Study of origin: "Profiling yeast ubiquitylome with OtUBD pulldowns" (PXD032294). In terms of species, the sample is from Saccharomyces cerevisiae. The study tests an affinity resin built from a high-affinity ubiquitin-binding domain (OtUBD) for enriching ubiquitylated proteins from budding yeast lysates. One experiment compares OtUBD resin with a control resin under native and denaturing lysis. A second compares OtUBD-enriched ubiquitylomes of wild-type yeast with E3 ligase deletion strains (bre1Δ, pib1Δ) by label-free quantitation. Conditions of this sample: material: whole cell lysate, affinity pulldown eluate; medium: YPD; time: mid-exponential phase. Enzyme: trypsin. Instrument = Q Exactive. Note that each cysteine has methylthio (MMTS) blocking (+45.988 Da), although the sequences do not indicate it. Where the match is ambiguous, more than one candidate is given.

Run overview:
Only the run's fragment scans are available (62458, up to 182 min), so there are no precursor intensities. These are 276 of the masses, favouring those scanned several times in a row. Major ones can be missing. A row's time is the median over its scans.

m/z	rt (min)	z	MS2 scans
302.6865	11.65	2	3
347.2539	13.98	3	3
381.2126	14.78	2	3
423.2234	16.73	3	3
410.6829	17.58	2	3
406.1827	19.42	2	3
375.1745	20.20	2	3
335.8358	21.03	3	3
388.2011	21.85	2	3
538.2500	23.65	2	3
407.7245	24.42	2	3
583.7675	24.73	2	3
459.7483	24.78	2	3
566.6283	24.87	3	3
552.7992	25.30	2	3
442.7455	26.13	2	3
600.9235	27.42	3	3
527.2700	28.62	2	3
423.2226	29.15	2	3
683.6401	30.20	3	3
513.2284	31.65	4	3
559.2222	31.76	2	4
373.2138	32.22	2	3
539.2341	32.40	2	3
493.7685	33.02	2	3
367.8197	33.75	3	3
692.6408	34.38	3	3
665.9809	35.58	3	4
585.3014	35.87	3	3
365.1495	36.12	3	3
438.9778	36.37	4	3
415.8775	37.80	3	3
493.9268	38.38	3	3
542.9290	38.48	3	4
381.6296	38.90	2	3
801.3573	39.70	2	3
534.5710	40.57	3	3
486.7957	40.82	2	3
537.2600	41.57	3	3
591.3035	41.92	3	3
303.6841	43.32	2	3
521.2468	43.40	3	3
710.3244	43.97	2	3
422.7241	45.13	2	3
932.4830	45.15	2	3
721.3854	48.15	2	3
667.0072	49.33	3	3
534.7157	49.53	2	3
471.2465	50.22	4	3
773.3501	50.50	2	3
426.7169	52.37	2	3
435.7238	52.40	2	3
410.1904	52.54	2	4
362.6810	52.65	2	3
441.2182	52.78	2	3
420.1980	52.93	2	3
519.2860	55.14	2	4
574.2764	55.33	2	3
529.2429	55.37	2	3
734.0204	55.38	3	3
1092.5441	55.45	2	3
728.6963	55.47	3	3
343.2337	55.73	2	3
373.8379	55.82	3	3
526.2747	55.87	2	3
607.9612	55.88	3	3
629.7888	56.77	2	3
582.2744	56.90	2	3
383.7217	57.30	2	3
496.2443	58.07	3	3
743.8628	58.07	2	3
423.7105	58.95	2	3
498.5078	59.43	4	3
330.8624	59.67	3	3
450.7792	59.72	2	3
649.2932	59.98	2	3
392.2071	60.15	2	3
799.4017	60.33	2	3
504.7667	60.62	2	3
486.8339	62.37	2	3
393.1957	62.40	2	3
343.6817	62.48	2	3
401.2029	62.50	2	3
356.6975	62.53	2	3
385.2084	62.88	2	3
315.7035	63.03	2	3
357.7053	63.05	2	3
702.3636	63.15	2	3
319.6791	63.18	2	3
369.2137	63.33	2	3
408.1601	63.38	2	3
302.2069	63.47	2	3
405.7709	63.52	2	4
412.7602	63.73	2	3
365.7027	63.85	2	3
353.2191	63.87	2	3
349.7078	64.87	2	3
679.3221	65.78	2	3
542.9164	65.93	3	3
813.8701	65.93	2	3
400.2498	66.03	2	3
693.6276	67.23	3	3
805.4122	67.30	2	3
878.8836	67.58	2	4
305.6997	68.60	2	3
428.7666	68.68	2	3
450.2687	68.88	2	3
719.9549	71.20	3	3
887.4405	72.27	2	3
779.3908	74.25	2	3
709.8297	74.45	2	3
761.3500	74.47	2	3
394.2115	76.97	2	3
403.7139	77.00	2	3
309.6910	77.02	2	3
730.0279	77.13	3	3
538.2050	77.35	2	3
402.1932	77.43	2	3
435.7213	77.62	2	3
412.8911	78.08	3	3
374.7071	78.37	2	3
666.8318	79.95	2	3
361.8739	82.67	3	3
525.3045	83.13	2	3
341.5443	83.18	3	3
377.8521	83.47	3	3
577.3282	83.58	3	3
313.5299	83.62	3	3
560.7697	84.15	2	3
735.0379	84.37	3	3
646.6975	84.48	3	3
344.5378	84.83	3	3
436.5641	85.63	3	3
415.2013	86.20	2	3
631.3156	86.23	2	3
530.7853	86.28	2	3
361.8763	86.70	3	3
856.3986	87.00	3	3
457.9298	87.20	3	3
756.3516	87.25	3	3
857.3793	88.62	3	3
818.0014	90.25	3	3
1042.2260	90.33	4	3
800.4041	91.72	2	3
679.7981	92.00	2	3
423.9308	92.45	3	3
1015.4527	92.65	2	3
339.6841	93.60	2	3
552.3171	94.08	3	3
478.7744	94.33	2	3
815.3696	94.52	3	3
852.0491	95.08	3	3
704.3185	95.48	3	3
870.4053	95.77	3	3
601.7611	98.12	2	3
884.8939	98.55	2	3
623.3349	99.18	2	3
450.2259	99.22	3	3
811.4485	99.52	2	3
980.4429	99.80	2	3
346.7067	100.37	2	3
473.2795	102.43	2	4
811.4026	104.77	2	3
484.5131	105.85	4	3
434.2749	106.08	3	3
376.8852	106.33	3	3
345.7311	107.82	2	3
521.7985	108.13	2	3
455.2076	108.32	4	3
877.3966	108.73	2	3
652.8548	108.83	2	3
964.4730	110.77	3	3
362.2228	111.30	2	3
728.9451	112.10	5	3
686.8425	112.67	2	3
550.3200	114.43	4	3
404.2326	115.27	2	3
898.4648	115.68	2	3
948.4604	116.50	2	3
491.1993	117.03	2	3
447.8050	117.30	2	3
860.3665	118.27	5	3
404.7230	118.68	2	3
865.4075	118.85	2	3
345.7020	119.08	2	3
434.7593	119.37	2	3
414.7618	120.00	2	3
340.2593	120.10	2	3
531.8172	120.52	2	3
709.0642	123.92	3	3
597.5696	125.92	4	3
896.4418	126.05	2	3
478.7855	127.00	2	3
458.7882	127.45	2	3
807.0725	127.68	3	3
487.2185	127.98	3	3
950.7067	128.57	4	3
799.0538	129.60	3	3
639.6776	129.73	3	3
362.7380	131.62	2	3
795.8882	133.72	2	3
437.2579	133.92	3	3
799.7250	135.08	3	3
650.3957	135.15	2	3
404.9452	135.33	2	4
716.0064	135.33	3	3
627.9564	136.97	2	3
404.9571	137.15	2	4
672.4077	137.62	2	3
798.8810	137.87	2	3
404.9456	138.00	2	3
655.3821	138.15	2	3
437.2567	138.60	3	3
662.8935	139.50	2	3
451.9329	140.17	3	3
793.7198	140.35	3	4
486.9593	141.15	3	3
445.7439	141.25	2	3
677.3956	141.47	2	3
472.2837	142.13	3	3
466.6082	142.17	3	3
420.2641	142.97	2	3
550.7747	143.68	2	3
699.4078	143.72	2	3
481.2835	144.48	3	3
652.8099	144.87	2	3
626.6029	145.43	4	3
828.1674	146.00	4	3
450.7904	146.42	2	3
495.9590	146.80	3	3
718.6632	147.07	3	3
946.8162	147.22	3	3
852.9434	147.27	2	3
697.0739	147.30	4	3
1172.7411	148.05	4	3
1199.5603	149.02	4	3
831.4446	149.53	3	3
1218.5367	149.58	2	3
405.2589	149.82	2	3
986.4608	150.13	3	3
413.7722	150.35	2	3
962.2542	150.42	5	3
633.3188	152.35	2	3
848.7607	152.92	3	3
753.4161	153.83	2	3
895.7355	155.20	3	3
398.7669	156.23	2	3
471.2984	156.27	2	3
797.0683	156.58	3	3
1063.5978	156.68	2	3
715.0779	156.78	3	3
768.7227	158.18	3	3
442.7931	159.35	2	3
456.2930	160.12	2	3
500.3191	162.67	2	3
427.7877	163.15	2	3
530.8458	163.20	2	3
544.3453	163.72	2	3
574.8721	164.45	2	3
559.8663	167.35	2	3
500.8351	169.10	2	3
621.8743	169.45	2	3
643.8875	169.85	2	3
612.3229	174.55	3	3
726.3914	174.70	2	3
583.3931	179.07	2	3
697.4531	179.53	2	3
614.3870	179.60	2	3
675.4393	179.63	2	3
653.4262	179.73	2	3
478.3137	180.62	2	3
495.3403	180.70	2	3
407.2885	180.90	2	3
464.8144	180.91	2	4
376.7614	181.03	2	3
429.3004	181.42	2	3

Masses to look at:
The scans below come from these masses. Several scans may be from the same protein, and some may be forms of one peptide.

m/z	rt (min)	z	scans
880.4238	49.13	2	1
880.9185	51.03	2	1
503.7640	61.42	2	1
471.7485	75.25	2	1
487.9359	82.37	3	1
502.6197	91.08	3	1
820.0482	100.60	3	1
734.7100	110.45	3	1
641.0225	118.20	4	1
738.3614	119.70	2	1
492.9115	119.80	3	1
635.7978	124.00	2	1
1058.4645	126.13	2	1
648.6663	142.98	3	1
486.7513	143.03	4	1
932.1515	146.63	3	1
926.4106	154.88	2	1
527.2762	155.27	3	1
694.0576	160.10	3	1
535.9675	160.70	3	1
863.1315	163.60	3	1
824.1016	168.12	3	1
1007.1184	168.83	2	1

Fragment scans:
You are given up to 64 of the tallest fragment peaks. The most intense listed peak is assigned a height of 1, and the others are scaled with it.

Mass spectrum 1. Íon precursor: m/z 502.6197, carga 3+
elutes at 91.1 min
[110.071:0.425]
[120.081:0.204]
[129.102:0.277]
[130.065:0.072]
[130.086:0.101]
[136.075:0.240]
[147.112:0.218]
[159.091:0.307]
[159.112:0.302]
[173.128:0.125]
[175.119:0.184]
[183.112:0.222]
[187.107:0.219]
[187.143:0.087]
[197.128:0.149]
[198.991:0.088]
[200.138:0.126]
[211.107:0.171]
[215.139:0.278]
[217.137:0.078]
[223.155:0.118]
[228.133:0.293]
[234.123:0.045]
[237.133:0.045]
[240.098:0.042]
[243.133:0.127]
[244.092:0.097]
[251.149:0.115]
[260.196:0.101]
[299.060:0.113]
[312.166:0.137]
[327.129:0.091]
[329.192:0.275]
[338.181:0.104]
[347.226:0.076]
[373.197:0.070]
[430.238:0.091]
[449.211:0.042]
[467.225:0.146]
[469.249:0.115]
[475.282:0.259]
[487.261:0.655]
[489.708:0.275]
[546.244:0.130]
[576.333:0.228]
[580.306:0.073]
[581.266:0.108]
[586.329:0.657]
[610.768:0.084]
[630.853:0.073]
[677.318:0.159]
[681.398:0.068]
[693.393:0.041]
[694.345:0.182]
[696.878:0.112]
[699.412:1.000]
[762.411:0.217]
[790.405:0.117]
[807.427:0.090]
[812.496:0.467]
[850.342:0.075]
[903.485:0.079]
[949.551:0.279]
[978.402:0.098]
Annotation: y(1) +R 175.119 | y(3) +PG 329.192 | y(4) +T 430.238 | y(5) +G 487.261 | y(6) +V 586.329 | y(7) +L 699.412 | y(8) +I 812.496 | y(9) +H 949.551 | y(9)²⁺ 475.282 | y(13)²⁺ 696.878 | b(2) +LN 228.133 | b(6) 694.345 | b(7) +I 807.427 | y(3)-NH3 312.166 | y(5)-H2O 469.249 | y(7)-H2O 681.398 | y(12)-H2O²⁺ 630.853 | b(2)-NH3 211.107 | b(6)-NH3 677.318 | b(7)-NH3 790.405 | b(8)-NH3 903.485 | a(2) 200.138 | int HI-CO 223.155 | int VH 237.133 | int NE 244.092 | int HI 251.149 | int TVH 338.181 | int ETVH 467.225 | imm. H 110.071
Call: LNETVHILVGTPGR
How sure: 99%

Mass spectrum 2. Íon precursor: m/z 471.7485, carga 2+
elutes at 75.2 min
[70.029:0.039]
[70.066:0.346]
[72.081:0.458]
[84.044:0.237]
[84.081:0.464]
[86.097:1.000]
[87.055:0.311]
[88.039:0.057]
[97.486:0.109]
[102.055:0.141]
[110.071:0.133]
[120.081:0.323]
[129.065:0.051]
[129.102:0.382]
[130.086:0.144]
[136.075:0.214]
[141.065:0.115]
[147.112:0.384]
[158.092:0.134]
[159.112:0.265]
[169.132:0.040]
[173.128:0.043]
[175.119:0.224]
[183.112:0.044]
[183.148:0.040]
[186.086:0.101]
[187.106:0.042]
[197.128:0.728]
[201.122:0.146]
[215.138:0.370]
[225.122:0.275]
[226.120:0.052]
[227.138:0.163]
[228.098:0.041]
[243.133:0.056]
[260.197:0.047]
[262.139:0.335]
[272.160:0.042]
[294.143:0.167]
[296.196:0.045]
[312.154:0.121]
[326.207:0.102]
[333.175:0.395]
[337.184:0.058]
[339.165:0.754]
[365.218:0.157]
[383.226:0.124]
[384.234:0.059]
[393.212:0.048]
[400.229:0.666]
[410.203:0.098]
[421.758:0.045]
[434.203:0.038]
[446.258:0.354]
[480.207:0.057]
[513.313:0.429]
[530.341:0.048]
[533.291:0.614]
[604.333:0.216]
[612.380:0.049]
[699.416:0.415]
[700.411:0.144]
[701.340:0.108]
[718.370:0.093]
Annotation: y(1) +K 147.112 | y(2) +D 262.139 | y(3) +A 333.175 | y(4) +L 446.258 | y(5) +S 533.291 | y(6) +A 604.333 | y(7) +N 718.370 | b(2) +[Gln->pyro-Glu]-QL 225.122 | b(3) +N 339.165 | b(4) +A 410.203 | y(1)-H2O 129.102 | y(1)-NH3 130.086 | y(7)-NH3 701.340 | b(5)-NH3 480.207 | a(1) 84.044 | a(2) 197.128 | int NA-CO 158.092 | int SL-CO 173.128 | int SL-H2O 183.112 | int NA 186.086 | int SL 201.122 | int ASL 272.160 | imm. K-NH3 84.081 | imm. L/I 86.097 | imm. N 87.055 | imm. D 88.039
Call: [Gln->pyro-Glu]-QLNASLADK
How sure: 99%

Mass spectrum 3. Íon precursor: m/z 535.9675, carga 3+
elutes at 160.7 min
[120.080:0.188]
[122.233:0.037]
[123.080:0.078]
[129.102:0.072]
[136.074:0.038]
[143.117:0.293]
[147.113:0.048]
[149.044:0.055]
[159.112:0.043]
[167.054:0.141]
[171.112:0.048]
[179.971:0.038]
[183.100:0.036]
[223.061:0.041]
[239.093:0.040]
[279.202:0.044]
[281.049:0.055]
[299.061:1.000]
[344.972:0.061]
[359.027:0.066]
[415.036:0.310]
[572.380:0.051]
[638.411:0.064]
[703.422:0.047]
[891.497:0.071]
Annotation: y(1) +K 147.113 | y(5) 572.380 | y(6) +M 703.422 | y(8) +ST 891.497 | b(2) +AV 171.112 | y(1)-H2O 129.102 | a(2) 143.117
Call: AVSSSGLLSTMAQLIK
How sure: 90%

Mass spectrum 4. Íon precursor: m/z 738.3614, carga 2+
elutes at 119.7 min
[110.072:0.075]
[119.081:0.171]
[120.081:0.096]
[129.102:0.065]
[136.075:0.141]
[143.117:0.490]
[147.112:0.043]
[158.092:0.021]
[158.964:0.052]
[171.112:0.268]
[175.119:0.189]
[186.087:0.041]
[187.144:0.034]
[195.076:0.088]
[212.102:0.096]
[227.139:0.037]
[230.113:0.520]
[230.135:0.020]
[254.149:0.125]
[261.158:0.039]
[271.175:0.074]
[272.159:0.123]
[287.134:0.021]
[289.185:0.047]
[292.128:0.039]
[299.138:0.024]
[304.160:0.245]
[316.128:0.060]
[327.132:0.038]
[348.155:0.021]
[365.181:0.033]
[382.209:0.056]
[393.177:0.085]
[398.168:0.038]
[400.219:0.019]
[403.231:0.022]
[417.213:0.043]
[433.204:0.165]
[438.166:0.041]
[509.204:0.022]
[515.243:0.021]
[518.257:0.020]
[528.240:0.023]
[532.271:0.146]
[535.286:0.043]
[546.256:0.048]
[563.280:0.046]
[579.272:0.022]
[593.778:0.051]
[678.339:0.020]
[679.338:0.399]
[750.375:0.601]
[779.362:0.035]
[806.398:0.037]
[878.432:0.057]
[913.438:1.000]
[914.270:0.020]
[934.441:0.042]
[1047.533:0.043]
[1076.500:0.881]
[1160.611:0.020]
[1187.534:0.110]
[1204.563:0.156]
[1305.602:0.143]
Annotation: y(1) +R 175.119 | y(2) +E 304.160 | y(3) +E 433.204 | y(4) +V 532.271 | y(5) +F 679.338 | y(6) +A 750.375 | y(7) +Y 913.438 | y(8) +Y 1076.500 | y(9) +Q 1204.563 | y(10) +T 1305.602 | b(2) +GI 171.112 | b(3) +T 272.159 | b(4) +Q 400.219 | b(5) +Y 563.280 | y(1)-NH3 158.092 | y(2)-NH3 287.134 | y(4)-NH3 515.243 | y(9)-NH3 1187.534 | y(9)-H2O²⁺ 593.778 | b(3)-H2O 254.149 | b(4)-H2O 382.209 | b(5)-NH3 546.256 | b(7)-H2O 779.362 | a(2) 143.117 | a(5) 535.286 | int TQ-H2O 212.102 | int TQ 230.113 | int QY 292.128 | int YY-CO 299.138 | int YY 327.132 | int TQY 393.177 | int YYA 398.168 | imm. F 120.081 | imm. Y 136.075
Call: GITQYYAFVEER
How sure: 99%

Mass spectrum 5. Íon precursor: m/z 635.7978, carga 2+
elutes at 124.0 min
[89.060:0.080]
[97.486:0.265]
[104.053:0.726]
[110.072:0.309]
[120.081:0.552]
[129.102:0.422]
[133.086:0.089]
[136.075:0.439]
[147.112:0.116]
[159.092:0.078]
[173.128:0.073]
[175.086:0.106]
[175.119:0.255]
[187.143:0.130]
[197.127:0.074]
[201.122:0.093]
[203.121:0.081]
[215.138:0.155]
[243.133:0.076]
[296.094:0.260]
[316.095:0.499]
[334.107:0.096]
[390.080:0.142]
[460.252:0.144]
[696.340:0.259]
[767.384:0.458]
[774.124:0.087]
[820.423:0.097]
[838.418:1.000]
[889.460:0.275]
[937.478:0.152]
Annotation: y(1) +R 175.119 | y(5) 696.340 | y(6) +A 767.384 | y(7) +A 838.418 | y(8) +V 937.478 | b(3) +DSM 334.107 | b(3)-H2O 316.095 | imm. M 104.053 | imm. F 120.081 | imm. W 159.092
Call: DSMVAASTWFR
How sure: 99%

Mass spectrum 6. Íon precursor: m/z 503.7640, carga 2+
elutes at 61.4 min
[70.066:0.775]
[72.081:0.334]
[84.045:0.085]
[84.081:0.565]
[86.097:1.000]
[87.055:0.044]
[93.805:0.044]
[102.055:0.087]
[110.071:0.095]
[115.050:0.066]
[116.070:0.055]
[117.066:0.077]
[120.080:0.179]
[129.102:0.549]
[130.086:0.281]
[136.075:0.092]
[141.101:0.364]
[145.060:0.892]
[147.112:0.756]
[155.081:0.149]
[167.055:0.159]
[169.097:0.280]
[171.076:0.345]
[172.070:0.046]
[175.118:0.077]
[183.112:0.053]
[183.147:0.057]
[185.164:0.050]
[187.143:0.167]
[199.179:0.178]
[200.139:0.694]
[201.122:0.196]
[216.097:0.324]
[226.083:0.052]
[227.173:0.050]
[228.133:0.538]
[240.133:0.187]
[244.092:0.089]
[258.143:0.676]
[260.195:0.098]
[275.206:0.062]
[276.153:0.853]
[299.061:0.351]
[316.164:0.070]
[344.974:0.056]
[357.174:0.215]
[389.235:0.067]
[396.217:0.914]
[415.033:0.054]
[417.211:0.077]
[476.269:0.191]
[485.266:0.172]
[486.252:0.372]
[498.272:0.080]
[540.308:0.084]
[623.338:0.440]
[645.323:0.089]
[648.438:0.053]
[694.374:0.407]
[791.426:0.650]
Annotation: y(1) +K 147.112 | y(2) +E 276.153 | y(4) +TV 476.269 | y(5) +F 623.338 | y(6) +A 694.374 | y(7) +P 791.426 | y(7)²⁺ 396.217 | b(2) +SG 145.060 | b(3) +A 216.097 | y(1)-H2O 129.102 | y(1)-NH3 130.086 | y(2)-H2O 258.143 | a(2) 117.066 | int AP-CO 141.101 | int AP 169.097 | int TV-H2O 183.112 | int TV 201.122 | int APA 240.133 | int PAF 316.164 | int PAFT 417.211 | int PAFTVE 645.323 | imm. P 70.066 | imm. V 72.081 | imm. E-H2O 84.045 | imm. K-NH3 84.081 | imm. E 102.055 | imm. F 120.080
Call: SGAPAFTVEK
How sure: 99%

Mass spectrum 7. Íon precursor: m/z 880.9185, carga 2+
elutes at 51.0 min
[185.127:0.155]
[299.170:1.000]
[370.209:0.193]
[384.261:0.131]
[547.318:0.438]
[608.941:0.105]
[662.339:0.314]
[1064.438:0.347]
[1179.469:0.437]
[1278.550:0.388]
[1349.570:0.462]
Annotation: y(5) 547.318 | y(6) +N[Deamidated] 662.339 | y(10) 1064.438 | y(11) +D 1179.469 | y(12) +V 1278.550 | y(13) +A 1349.570 | b(2) +IA 185.127 | b(3) +N 299.170 | int ANIA 370.209
Call: IANIAVDGDDDN[Deamidated]GTNKK
How sure: 98%

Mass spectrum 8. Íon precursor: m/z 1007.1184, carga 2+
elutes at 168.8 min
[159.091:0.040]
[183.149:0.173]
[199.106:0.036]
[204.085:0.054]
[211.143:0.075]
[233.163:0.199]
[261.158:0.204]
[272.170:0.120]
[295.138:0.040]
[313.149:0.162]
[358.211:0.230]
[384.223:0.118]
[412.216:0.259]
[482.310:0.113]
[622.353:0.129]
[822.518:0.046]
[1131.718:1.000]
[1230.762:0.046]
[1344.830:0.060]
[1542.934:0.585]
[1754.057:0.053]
Annotation: y(2) +PR 272.170 | y(4) +PI 482.310 | y(7) +NIL 822.518 | y(10) +PIV 1131.718 | y(12) +NV 1344.830 | y(14) +PT 1542.934 | b(2) +IF 261.158 | b(3) +P 358.211 | a(2) 233.163 | int PL-CO 183.149 | int PT 199.106 | int PL 211.143 | int PTN-H2O 295.138 | int PTN 313.149 | int PTNV 412.216 | int PLPTNV 622.353
Call: IFPLPTNVPIVNILPIPR
How sure: 90%

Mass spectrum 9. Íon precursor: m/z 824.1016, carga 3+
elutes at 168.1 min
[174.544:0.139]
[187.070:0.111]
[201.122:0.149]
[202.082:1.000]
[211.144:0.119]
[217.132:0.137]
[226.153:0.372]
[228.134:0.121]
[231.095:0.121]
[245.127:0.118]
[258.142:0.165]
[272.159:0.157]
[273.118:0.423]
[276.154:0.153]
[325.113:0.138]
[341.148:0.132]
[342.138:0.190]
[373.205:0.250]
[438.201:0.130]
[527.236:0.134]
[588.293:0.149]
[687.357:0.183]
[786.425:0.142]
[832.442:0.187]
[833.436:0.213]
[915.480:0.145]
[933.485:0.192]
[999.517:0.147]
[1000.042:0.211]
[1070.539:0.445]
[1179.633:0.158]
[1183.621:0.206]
Annotation: y(2) +EK 276.154 | y(6)²⁺ 373.205 | y(7) +S 832.442 | y(8) +T 933.485 | y(9) +H 1070.539 | y(10) +L 1183.621 | y(18)²⁺ 999.517 | b(2) +SN 202.082 | b(3) +A 273.118 | y(2)-H2O 258.142 | y(8)-H2O 915.480 | b(4)-H2O 342.138 | b(6)-NH3 527.236 | a(3) 245.127 | int SL 201.122 | int NI 228.134 | int ASL 272.159
Call: SNASLAVMLASEILHTSNILEEK
How sure: 90%

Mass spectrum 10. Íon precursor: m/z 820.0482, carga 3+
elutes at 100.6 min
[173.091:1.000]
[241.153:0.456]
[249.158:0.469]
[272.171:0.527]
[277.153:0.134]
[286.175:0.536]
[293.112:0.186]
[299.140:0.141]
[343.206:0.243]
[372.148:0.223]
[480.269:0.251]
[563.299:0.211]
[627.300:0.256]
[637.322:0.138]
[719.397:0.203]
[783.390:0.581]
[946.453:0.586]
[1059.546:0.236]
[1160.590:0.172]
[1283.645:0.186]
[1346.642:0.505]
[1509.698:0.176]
Annotation: y(2) +PR 272.171 | y(3) +A 343.206 | y(4) +H 480.269 | y(5) +M[Oxidation] 627.300 | y(7) +GV 783.390 | y(8) +Y 946.453 | y(9) +L 1059.546 | y(10) +T 1160.590 | y(12) +GE 1346.642 | y(13) +Y 1509.698 | b(2) +TA 173.091 | b(3) +I 286.175 | y(5)-CH4SO 563.299 | y(7)-CH4SO 719.397 | int IY-CO 249.158 | int IY 277.153 | int YE 293.112 | int NEQ 372.148
Call: TAIYENEQYGETLYGVM[Oxidation]HAPR
How sure: 99%

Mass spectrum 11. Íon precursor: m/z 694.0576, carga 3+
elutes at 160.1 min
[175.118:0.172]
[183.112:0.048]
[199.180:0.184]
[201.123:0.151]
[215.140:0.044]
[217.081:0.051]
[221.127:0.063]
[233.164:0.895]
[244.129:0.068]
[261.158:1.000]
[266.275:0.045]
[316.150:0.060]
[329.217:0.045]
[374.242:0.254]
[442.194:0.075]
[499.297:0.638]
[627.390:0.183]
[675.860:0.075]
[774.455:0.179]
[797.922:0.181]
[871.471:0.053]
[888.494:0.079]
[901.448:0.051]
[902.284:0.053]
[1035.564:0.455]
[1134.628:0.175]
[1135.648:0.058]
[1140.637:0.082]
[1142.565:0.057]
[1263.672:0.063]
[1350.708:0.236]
Annotation: y(1) +R 175.118 | y(4) +PQV 499.297 | y(5) +K 627.390 | y(6) +F 774.455 | y(7) +N 888.494 | y(8) +F 1035.564 | y(9) +V 1134.628 | y(10) +E 1263.672 | y(11) +S 1350.708 | y(11)²⁺ 675.860 | b(2) +IF 261.158 | b(3) +L 374.242 | y(7)-NH3 871.471 | a(2) 233.164 | int IS-H2O 183.112 | int IS 201.123 | int SE 217.081 | int SGV 244.129 | int VSE 316.150
Call: IFLISGVSEVFNFKPQVR
How sure: 99%

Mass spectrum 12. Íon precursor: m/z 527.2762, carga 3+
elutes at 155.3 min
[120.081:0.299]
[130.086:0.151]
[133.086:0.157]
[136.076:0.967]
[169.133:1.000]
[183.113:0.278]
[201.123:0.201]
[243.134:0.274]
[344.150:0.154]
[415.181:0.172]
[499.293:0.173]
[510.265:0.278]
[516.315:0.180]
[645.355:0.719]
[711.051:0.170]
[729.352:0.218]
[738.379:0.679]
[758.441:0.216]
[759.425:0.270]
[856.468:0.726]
Annotation: y(4) 516.315 | y(5) +E 645.355 | y(6) +L 758.441 | b(3) +EVD 344.150 | b(4) +A 415.181 | y(1)-NH3 130.086 | y(4)-NH3 499.293 | b(5)-H2O 510.265 | a(2) 201.123 | int IE 243.134 | imm. Y 136.076
Call: EVDAIEYLEQQLK picked at isotope +2
How sure: 90%

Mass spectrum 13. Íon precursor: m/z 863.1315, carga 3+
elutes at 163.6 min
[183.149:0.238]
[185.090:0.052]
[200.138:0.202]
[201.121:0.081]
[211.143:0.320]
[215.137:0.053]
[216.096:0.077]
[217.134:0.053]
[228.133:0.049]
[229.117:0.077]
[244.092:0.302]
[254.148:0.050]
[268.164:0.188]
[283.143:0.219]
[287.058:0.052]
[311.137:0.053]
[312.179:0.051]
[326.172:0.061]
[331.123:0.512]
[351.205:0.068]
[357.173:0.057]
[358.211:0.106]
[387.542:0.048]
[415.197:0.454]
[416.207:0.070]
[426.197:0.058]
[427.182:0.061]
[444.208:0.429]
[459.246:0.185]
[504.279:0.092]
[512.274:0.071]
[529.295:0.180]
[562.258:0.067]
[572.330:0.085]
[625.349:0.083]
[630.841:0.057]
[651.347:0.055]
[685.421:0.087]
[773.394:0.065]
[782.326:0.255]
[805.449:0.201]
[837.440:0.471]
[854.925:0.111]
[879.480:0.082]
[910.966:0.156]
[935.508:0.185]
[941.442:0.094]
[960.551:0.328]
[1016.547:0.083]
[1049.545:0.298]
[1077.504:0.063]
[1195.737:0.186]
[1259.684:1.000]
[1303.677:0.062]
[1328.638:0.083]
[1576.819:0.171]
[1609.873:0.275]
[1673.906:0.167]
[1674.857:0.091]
Annotation: y(2) +HR 312.179 | y(3) +F 459.246 | y(4) +L 572.330 | y(5) +L 685.421 | y(7) +SY 935.508 | y(8) +N 1049.545 | y(10) +PI 1259.684 | y(13) +GLM[Oxidation] 1576.819 | y(14) +P 1673.906 | y(14)²⁺ 837.440 | y(15)²⁺ +F 910.966 | b(2) +IS 201.121 | b(4) +QD 444.208 | y(14)-CH4SO 1609.873 | y(14)-CH4SO²⁺ 805.449 | b(4)-H2O 426.197 | b(4)-NH3 427.182 | int PGL 268.164 | int DLP 326.172 | int SQD 331.123 | int QDL 357.173 | int PLF 358.211 | int PGLM[Oxidation] 415.197
Call: ISQDLPLFPGLM[Oxidation]PINSYLLFHR
How sure: 99%

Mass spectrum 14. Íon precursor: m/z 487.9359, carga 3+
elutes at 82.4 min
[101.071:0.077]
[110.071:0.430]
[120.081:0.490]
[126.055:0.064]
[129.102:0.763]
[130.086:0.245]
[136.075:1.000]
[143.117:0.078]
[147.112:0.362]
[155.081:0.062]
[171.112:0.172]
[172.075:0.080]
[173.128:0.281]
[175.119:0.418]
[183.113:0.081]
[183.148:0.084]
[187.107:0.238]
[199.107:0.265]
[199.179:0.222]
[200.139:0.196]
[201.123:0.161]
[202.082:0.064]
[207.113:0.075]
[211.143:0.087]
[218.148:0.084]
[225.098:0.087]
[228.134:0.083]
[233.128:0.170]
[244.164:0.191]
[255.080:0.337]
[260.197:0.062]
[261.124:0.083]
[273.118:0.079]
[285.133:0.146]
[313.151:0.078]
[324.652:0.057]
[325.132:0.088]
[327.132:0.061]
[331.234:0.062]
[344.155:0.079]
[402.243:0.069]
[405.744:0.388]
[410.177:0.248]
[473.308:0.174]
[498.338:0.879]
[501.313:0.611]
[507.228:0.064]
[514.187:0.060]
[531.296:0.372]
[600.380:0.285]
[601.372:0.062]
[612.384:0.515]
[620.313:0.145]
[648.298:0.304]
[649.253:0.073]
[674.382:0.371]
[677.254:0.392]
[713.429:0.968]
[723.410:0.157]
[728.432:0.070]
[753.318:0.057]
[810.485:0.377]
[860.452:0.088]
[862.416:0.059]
Annotation: y(1) +R 175.119 | y(3) +NL 402.243 | y(4) +V 501.313 | y(5) +V 600.380 | y(6) +Q 728.432 | b(2) +SH 225.098 | b(4) +NA 410.177 | b(5) +P 507.228 | b(6) +L 620.313 | b(8) +NQ 862.416 | imm. Q 101.071 | imm. H 110.071
Call: SHNAPLNQVVNLR
How sure: 99%

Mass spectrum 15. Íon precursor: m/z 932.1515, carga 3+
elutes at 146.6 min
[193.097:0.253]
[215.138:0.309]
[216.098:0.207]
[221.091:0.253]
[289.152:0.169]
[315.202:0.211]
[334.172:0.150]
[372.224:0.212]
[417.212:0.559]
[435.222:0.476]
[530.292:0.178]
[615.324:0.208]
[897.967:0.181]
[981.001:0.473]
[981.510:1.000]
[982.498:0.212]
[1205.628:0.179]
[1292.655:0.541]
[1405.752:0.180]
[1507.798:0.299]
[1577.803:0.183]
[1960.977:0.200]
Annotation: y(3) +PAK 315.202 | y(4) +G 372.224 | y(6) +GW 615.324 | y(11) 1205.628 | y(12) +S 1292.655 | y(13) +L 1405.752 | y(15) +AT 1577.803 | y(19) 1960.977 | y(19)²⁺ 981.001 | b(2) +GY 221.091 | b(3) +L 334.172 | b(4) +T 435.222 | b(4)-H2O 417.212 | b(5)-H2O 530.292 | a(2) 193.097 | int LT 215.138 | int SQ 216.098 | y(19)²⁺ 13C 981.510
Call: GYLTLASQPATNATLSSDKIFGWGPAK
How sure: 90%

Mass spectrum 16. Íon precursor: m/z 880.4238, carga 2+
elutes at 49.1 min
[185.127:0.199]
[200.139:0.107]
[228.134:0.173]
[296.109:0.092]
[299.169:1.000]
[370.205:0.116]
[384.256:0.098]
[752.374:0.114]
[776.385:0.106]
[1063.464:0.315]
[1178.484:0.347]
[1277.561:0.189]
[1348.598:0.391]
Against scan 7, the neutral mass is about 0.99 Da lighter. Shared peaks include that scan's b(2) and b(3). Moved by the same mass: scan 7's y(10) to 1063.464, y(11) to 1178.484, y(12) to 1277.561, y(13) to 1348.598.
Annotation: y(7) 776.385 | y(10) +GDD 1063.464 | y(11) +D 1178.484 | y(12) +V 1277.561 | y(13) +A 1348.598 | b(2) +IA 185.127 | b(3) +N 299.169 | int NI-CO 200.139 | int NI 228.134 | int ANIA 370.205
Call: IANIAVDGDDDNGTNKK
How sure: 90%

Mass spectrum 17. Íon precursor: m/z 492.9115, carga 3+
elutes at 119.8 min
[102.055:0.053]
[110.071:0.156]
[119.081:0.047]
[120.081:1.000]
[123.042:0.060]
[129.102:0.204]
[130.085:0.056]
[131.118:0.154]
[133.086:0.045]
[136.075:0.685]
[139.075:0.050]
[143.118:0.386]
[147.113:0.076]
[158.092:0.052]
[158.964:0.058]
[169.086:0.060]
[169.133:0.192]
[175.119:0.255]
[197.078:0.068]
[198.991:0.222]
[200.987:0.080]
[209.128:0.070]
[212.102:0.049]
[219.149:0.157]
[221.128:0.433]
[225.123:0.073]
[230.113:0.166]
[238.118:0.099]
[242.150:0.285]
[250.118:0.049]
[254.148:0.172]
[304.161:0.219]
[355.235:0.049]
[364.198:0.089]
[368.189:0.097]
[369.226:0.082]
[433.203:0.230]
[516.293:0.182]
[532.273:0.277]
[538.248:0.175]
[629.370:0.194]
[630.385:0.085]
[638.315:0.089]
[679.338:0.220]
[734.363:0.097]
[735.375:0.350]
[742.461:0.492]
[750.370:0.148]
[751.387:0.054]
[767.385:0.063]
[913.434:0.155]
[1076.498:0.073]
Annotation: y(1) +R 175.119 | y(2) +E 304.161 | y(3) +E 433.203 | y(4) +V 532.273 | y(5) +F 679.338 | y(6) +A 750.370 | y(7) +Y 913.434 | y(8) +Y 1076.498 | y(1)-NH3 158.092 | b(3)-H2O 254.148 | a(2) 143.118 | int TQ-H2O 212.102 | int TQ 230.113 | imm. E 102.055 | imm. F 120.081 | imm. Y 136.075
Call: GITQYYAFVEER picked at isotope +1
How sure: 99%

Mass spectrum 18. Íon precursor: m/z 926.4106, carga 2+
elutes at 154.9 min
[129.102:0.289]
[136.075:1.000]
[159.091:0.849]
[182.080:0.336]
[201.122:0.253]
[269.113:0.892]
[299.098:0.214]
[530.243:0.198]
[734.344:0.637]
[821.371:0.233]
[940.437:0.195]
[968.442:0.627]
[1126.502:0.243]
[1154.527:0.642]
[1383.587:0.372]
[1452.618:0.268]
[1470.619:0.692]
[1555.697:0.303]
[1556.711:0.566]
Annotation: y(1) +Y 182.080 | y(2) +S 269.113 | b(6) 734.344 | b(7) +S 821.371 | b(8) +F 968.442 | b(9) +W 1154.527 | b(11) +ND 1383.587 | b(12) +S 1470.619 | b(12)-H2O 1452.618 | int LS 201.122 | imm. Y 136.075 | imm. W 159.091
Call: DREGYLSFWNDSISY
How sure: 99%

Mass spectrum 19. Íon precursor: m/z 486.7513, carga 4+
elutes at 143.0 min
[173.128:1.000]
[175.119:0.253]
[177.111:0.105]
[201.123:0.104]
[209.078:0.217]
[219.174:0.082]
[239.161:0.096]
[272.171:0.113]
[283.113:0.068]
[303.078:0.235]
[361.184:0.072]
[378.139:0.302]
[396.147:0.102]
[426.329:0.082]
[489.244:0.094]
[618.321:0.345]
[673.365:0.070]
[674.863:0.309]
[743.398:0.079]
Annotation: y(1) +R 175.119 | y(3) +AD 361.184 | y(10)²⁺ 618.321 | y(11)²⁺ +I 674.863 | y(12)²⁺ +H 743.398 | b(2) +SL 201.123 | a(2) 173.128
Call: SLEEHIFDRLETLADR
How sure: 90%

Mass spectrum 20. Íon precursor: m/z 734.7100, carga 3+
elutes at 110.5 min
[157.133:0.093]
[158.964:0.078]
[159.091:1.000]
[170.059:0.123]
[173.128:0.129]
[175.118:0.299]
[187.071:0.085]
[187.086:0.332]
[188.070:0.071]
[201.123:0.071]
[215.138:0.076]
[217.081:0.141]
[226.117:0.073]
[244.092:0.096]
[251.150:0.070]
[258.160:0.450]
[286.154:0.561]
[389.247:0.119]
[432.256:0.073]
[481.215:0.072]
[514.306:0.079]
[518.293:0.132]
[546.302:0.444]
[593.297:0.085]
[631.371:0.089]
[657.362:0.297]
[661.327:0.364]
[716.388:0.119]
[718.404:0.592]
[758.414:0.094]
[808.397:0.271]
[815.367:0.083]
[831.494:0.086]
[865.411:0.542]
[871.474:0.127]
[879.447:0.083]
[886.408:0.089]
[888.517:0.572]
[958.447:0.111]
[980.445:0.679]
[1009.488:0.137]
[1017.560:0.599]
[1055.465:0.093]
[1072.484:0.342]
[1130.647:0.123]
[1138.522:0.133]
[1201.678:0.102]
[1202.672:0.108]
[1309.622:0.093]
Annotation: y(3) +NKK 389.247 | y(4) +E 518.293 | y(5) +I 631.371 | y(6) +S 718.404 | y(7) +I 831.494 | y(8) +G 888.517 | y(9) +E 1017.560 | y(10) +I 1130.647 | y(11) +A 1201.678 | b(6) 815.367 | b(8) +WA 1072.484 | b(9)²⁺ +I 593.297 | y(8)-NH3 871.474 | b(8)-NH3 1055.465 | imm. W 159.091 | y(11) 13C 1202.672
Call: WKNEQEWAIEGISIENKK
How sure: 99%

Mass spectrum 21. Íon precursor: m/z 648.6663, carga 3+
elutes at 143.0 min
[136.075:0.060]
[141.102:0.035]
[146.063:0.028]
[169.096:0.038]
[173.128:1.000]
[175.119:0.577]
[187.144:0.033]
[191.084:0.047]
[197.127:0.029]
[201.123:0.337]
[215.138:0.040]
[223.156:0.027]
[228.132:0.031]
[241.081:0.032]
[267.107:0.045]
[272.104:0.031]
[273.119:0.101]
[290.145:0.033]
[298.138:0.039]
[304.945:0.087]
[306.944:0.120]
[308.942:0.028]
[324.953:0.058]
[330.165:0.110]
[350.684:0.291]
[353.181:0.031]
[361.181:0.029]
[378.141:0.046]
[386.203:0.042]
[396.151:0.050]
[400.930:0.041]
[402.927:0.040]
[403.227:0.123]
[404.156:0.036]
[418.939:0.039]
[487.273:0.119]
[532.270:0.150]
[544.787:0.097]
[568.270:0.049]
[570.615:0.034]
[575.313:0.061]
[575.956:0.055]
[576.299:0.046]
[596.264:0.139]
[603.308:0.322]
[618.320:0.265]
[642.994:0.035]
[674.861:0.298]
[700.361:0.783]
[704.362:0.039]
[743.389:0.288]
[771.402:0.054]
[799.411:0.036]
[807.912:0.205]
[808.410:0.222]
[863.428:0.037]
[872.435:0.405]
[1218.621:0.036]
Same neutral mass as scan 19, in a different charge state and at about the same time. Shared peaks include scan 19's b(2), y(1), y(3), y(10)²⁺, y(11)²⁺ and y(12)²⁺.
Annotation: y(1) +R 175.119 | y(2) +D 290.145 | y(3) +A 361.181 | y(5) +TL 575.313 | y(6) +E 704.362 | y(8)²⁺ +RL 487.273 | y(9)²⁺ +D 544.787 | y(10)²⁺ +F 618.320 | y(11)²⁺ +I 674.861 | y(12)²⁺ +H 743.389 | y(13)²⁺ +E 807.912 | y(14)²⁺ +E 872.435 | b(2) +SL 201.123 | b(3) +E 330.165 | b(5) +EH 596.264 | y(2)-NH3 273.119 | y(14)-H2O²⁺ 863.428 | a(2) 173.128 | a(5) 568.270 | parent-NH3³⁺ 642.994 | int TL-CO 187.144 | int TL-H2O 197.127 | int TL 215.138 | int EH 267.107 | int EEH-H2O 378.141 | int EEH 396.151 | y(13)²⁺ 13C 808.410
Call: SLEEHIFDRLETLADR
How sure: 99%

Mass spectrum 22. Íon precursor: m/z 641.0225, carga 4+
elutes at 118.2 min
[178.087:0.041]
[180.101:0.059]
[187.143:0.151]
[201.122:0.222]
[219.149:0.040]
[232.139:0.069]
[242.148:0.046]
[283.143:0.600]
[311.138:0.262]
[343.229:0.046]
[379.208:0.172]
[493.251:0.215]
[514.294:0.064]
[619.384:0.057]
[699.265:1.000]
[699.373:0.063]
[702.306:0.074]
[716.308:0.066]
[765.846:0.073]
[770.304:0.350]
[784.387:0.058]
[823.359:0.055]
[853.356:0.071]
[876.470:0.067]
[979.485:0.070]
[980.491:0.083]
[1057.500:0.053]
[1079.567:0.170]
Annotation: y(2) +GR 232.139 | y(3) +F 379.208 | y(4) +N 493.251 | y(6) +GC 699.265 | y(7) +A 770.304 | b(2) +YF 311.138 | b(11)²⁺ 716.308 | b(12)²⁺ +V 765.846 | a(2) 283.143
Call: YFYSEKDHDFVVNM[Oxidation]AGCNFGR
How sure: 90%

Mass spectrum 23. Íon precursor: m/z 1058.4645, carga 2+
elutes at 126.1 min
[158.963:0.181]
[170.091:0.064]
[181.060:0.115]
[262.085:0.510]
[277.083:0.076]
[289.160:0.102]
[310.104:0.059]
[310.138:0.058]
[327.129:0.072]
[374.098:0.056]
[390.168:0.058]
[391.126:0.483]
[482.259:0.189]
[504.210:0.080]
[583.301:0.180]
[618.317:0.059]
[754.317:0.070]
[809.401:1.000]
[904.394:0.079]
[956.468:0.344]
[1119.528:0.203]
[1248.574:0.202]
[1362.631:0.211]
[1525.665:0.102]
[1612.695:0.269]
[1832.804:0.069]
Annotation: y(4) 482.259 | y(5) +T 583.301 | y(7) +PE 809.401 | y(8) +F 956.468 | y(9) +Y 1119.528 | y(10) +E 1248.574 | y(11) +N 1362.631 | y(12) +Y 1525.665 | y(13) +S 1612.695 | b(2) +NM[Oxidation] 262.085 | b(3) +E 391.126 | b(4) +L 504.210 | b(3)-CH4SO 327.129 | b(3)-NH3 374.098 | int M[Oxidation]E 277.083 | int M[Oxidation]EL 390.168
Call: NM[Oxidation]ELSYNEYFPETTSFK
How sure: 99%

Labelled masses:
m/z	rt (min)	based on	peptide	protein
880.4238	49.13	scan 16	IANIAVDGDDDNGTNKK	VPS74
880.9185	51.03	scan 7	IANIAVDGDDDN[Deamidated]GTNKK	VPS74
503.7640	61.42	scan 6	SGAPAFTVEK	MET7
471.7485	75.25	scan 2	[Gln->pyro-Glu]-QLNASLADK	EFB1
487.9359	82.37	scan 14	SHNAPLNQVVNLR	OST1
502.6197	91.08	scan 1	LNETVHILVGTPGR	DHH1
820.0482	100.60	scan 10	TAIYENEQYGETLYGVM[Oxidation]HAPR	GAA1
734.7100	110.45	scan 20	WKNEQEWAIEGISIENKK	MNN10
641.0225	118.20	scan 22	YFYSEKDHDFVVNM[Oxidation]AGCNFGR	MNN10
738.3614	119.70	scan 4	GITQYYAFVEER	DHH1
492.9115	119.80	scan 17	GITQYYAFVEER picked at isotope +1	DHH1
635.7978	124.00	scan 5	DSMVAASTWFR	MET7
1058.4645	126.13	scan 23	NM[Oxidation]ELSYNEYFPETTSFK	VPS74
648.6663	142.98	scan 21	SLEEHIFDRLETLADR	MNN10
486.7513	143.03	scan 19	SLEEHIFDRLETLADR	MNN10
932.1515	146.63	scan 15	GYLTLASQPATNATLSSDKIFGWGPAK	MET12
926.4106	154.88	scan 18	DREGYLSFWNDSISY	VPS74
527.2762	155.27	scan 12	EVDAIEYLEQQLK picked at isotope +2	CSC1
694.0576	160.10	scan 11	IFLISGVSEVFNFKPQVR	DCP2
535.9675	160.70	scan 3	AVSSSGLLSTMAQLIK	PHO91
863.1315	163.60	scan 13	ISQDLPLFPGLM[Oxidation]PINSYLLFHR	MET12
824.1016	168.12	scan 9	SNASLAVMLASEILHTSNILEEK	MET7
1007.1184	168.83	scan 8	IFPLPTNVPIVNILPIPR	SRO7

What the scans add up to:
- Scans 1, 4 and 17: 2 peptides of ATP-dependent RNA helicase DHH1 (DHH1, P39517). These scans cover residues 161-174 and 257-268 of its 506 residues.
- Scans 5, 6 and 9: 3 peptides of Folylpolyglutamate synthase (MET7, Q08645). These scans cover residues 283-292, 335-357 and 402-412 of its 548 residues.
- Scans 7, 16, 18 and 23: 3 peptides of Vacuolar protein sorting-associated protein 74 (VPS74, Q06385). These scans cover residues 32-48, 80-94 and 232-248 of its 345 residues.
- Scans 13 and 15: 2 peptides of Methylenetetrahydrofolate reductase 1 (MET12, P46151). These scans cover residues 208-229 and 494-520 of its 657 residues.
- Scans 19, 20, 21 and 22: 3 peptides of Probable alpha-1,6-mannosyltransferase MNN10 (MNN10, P50108). These scans cover residues 137-154, 217-232 and 346-366 of its 393 residues.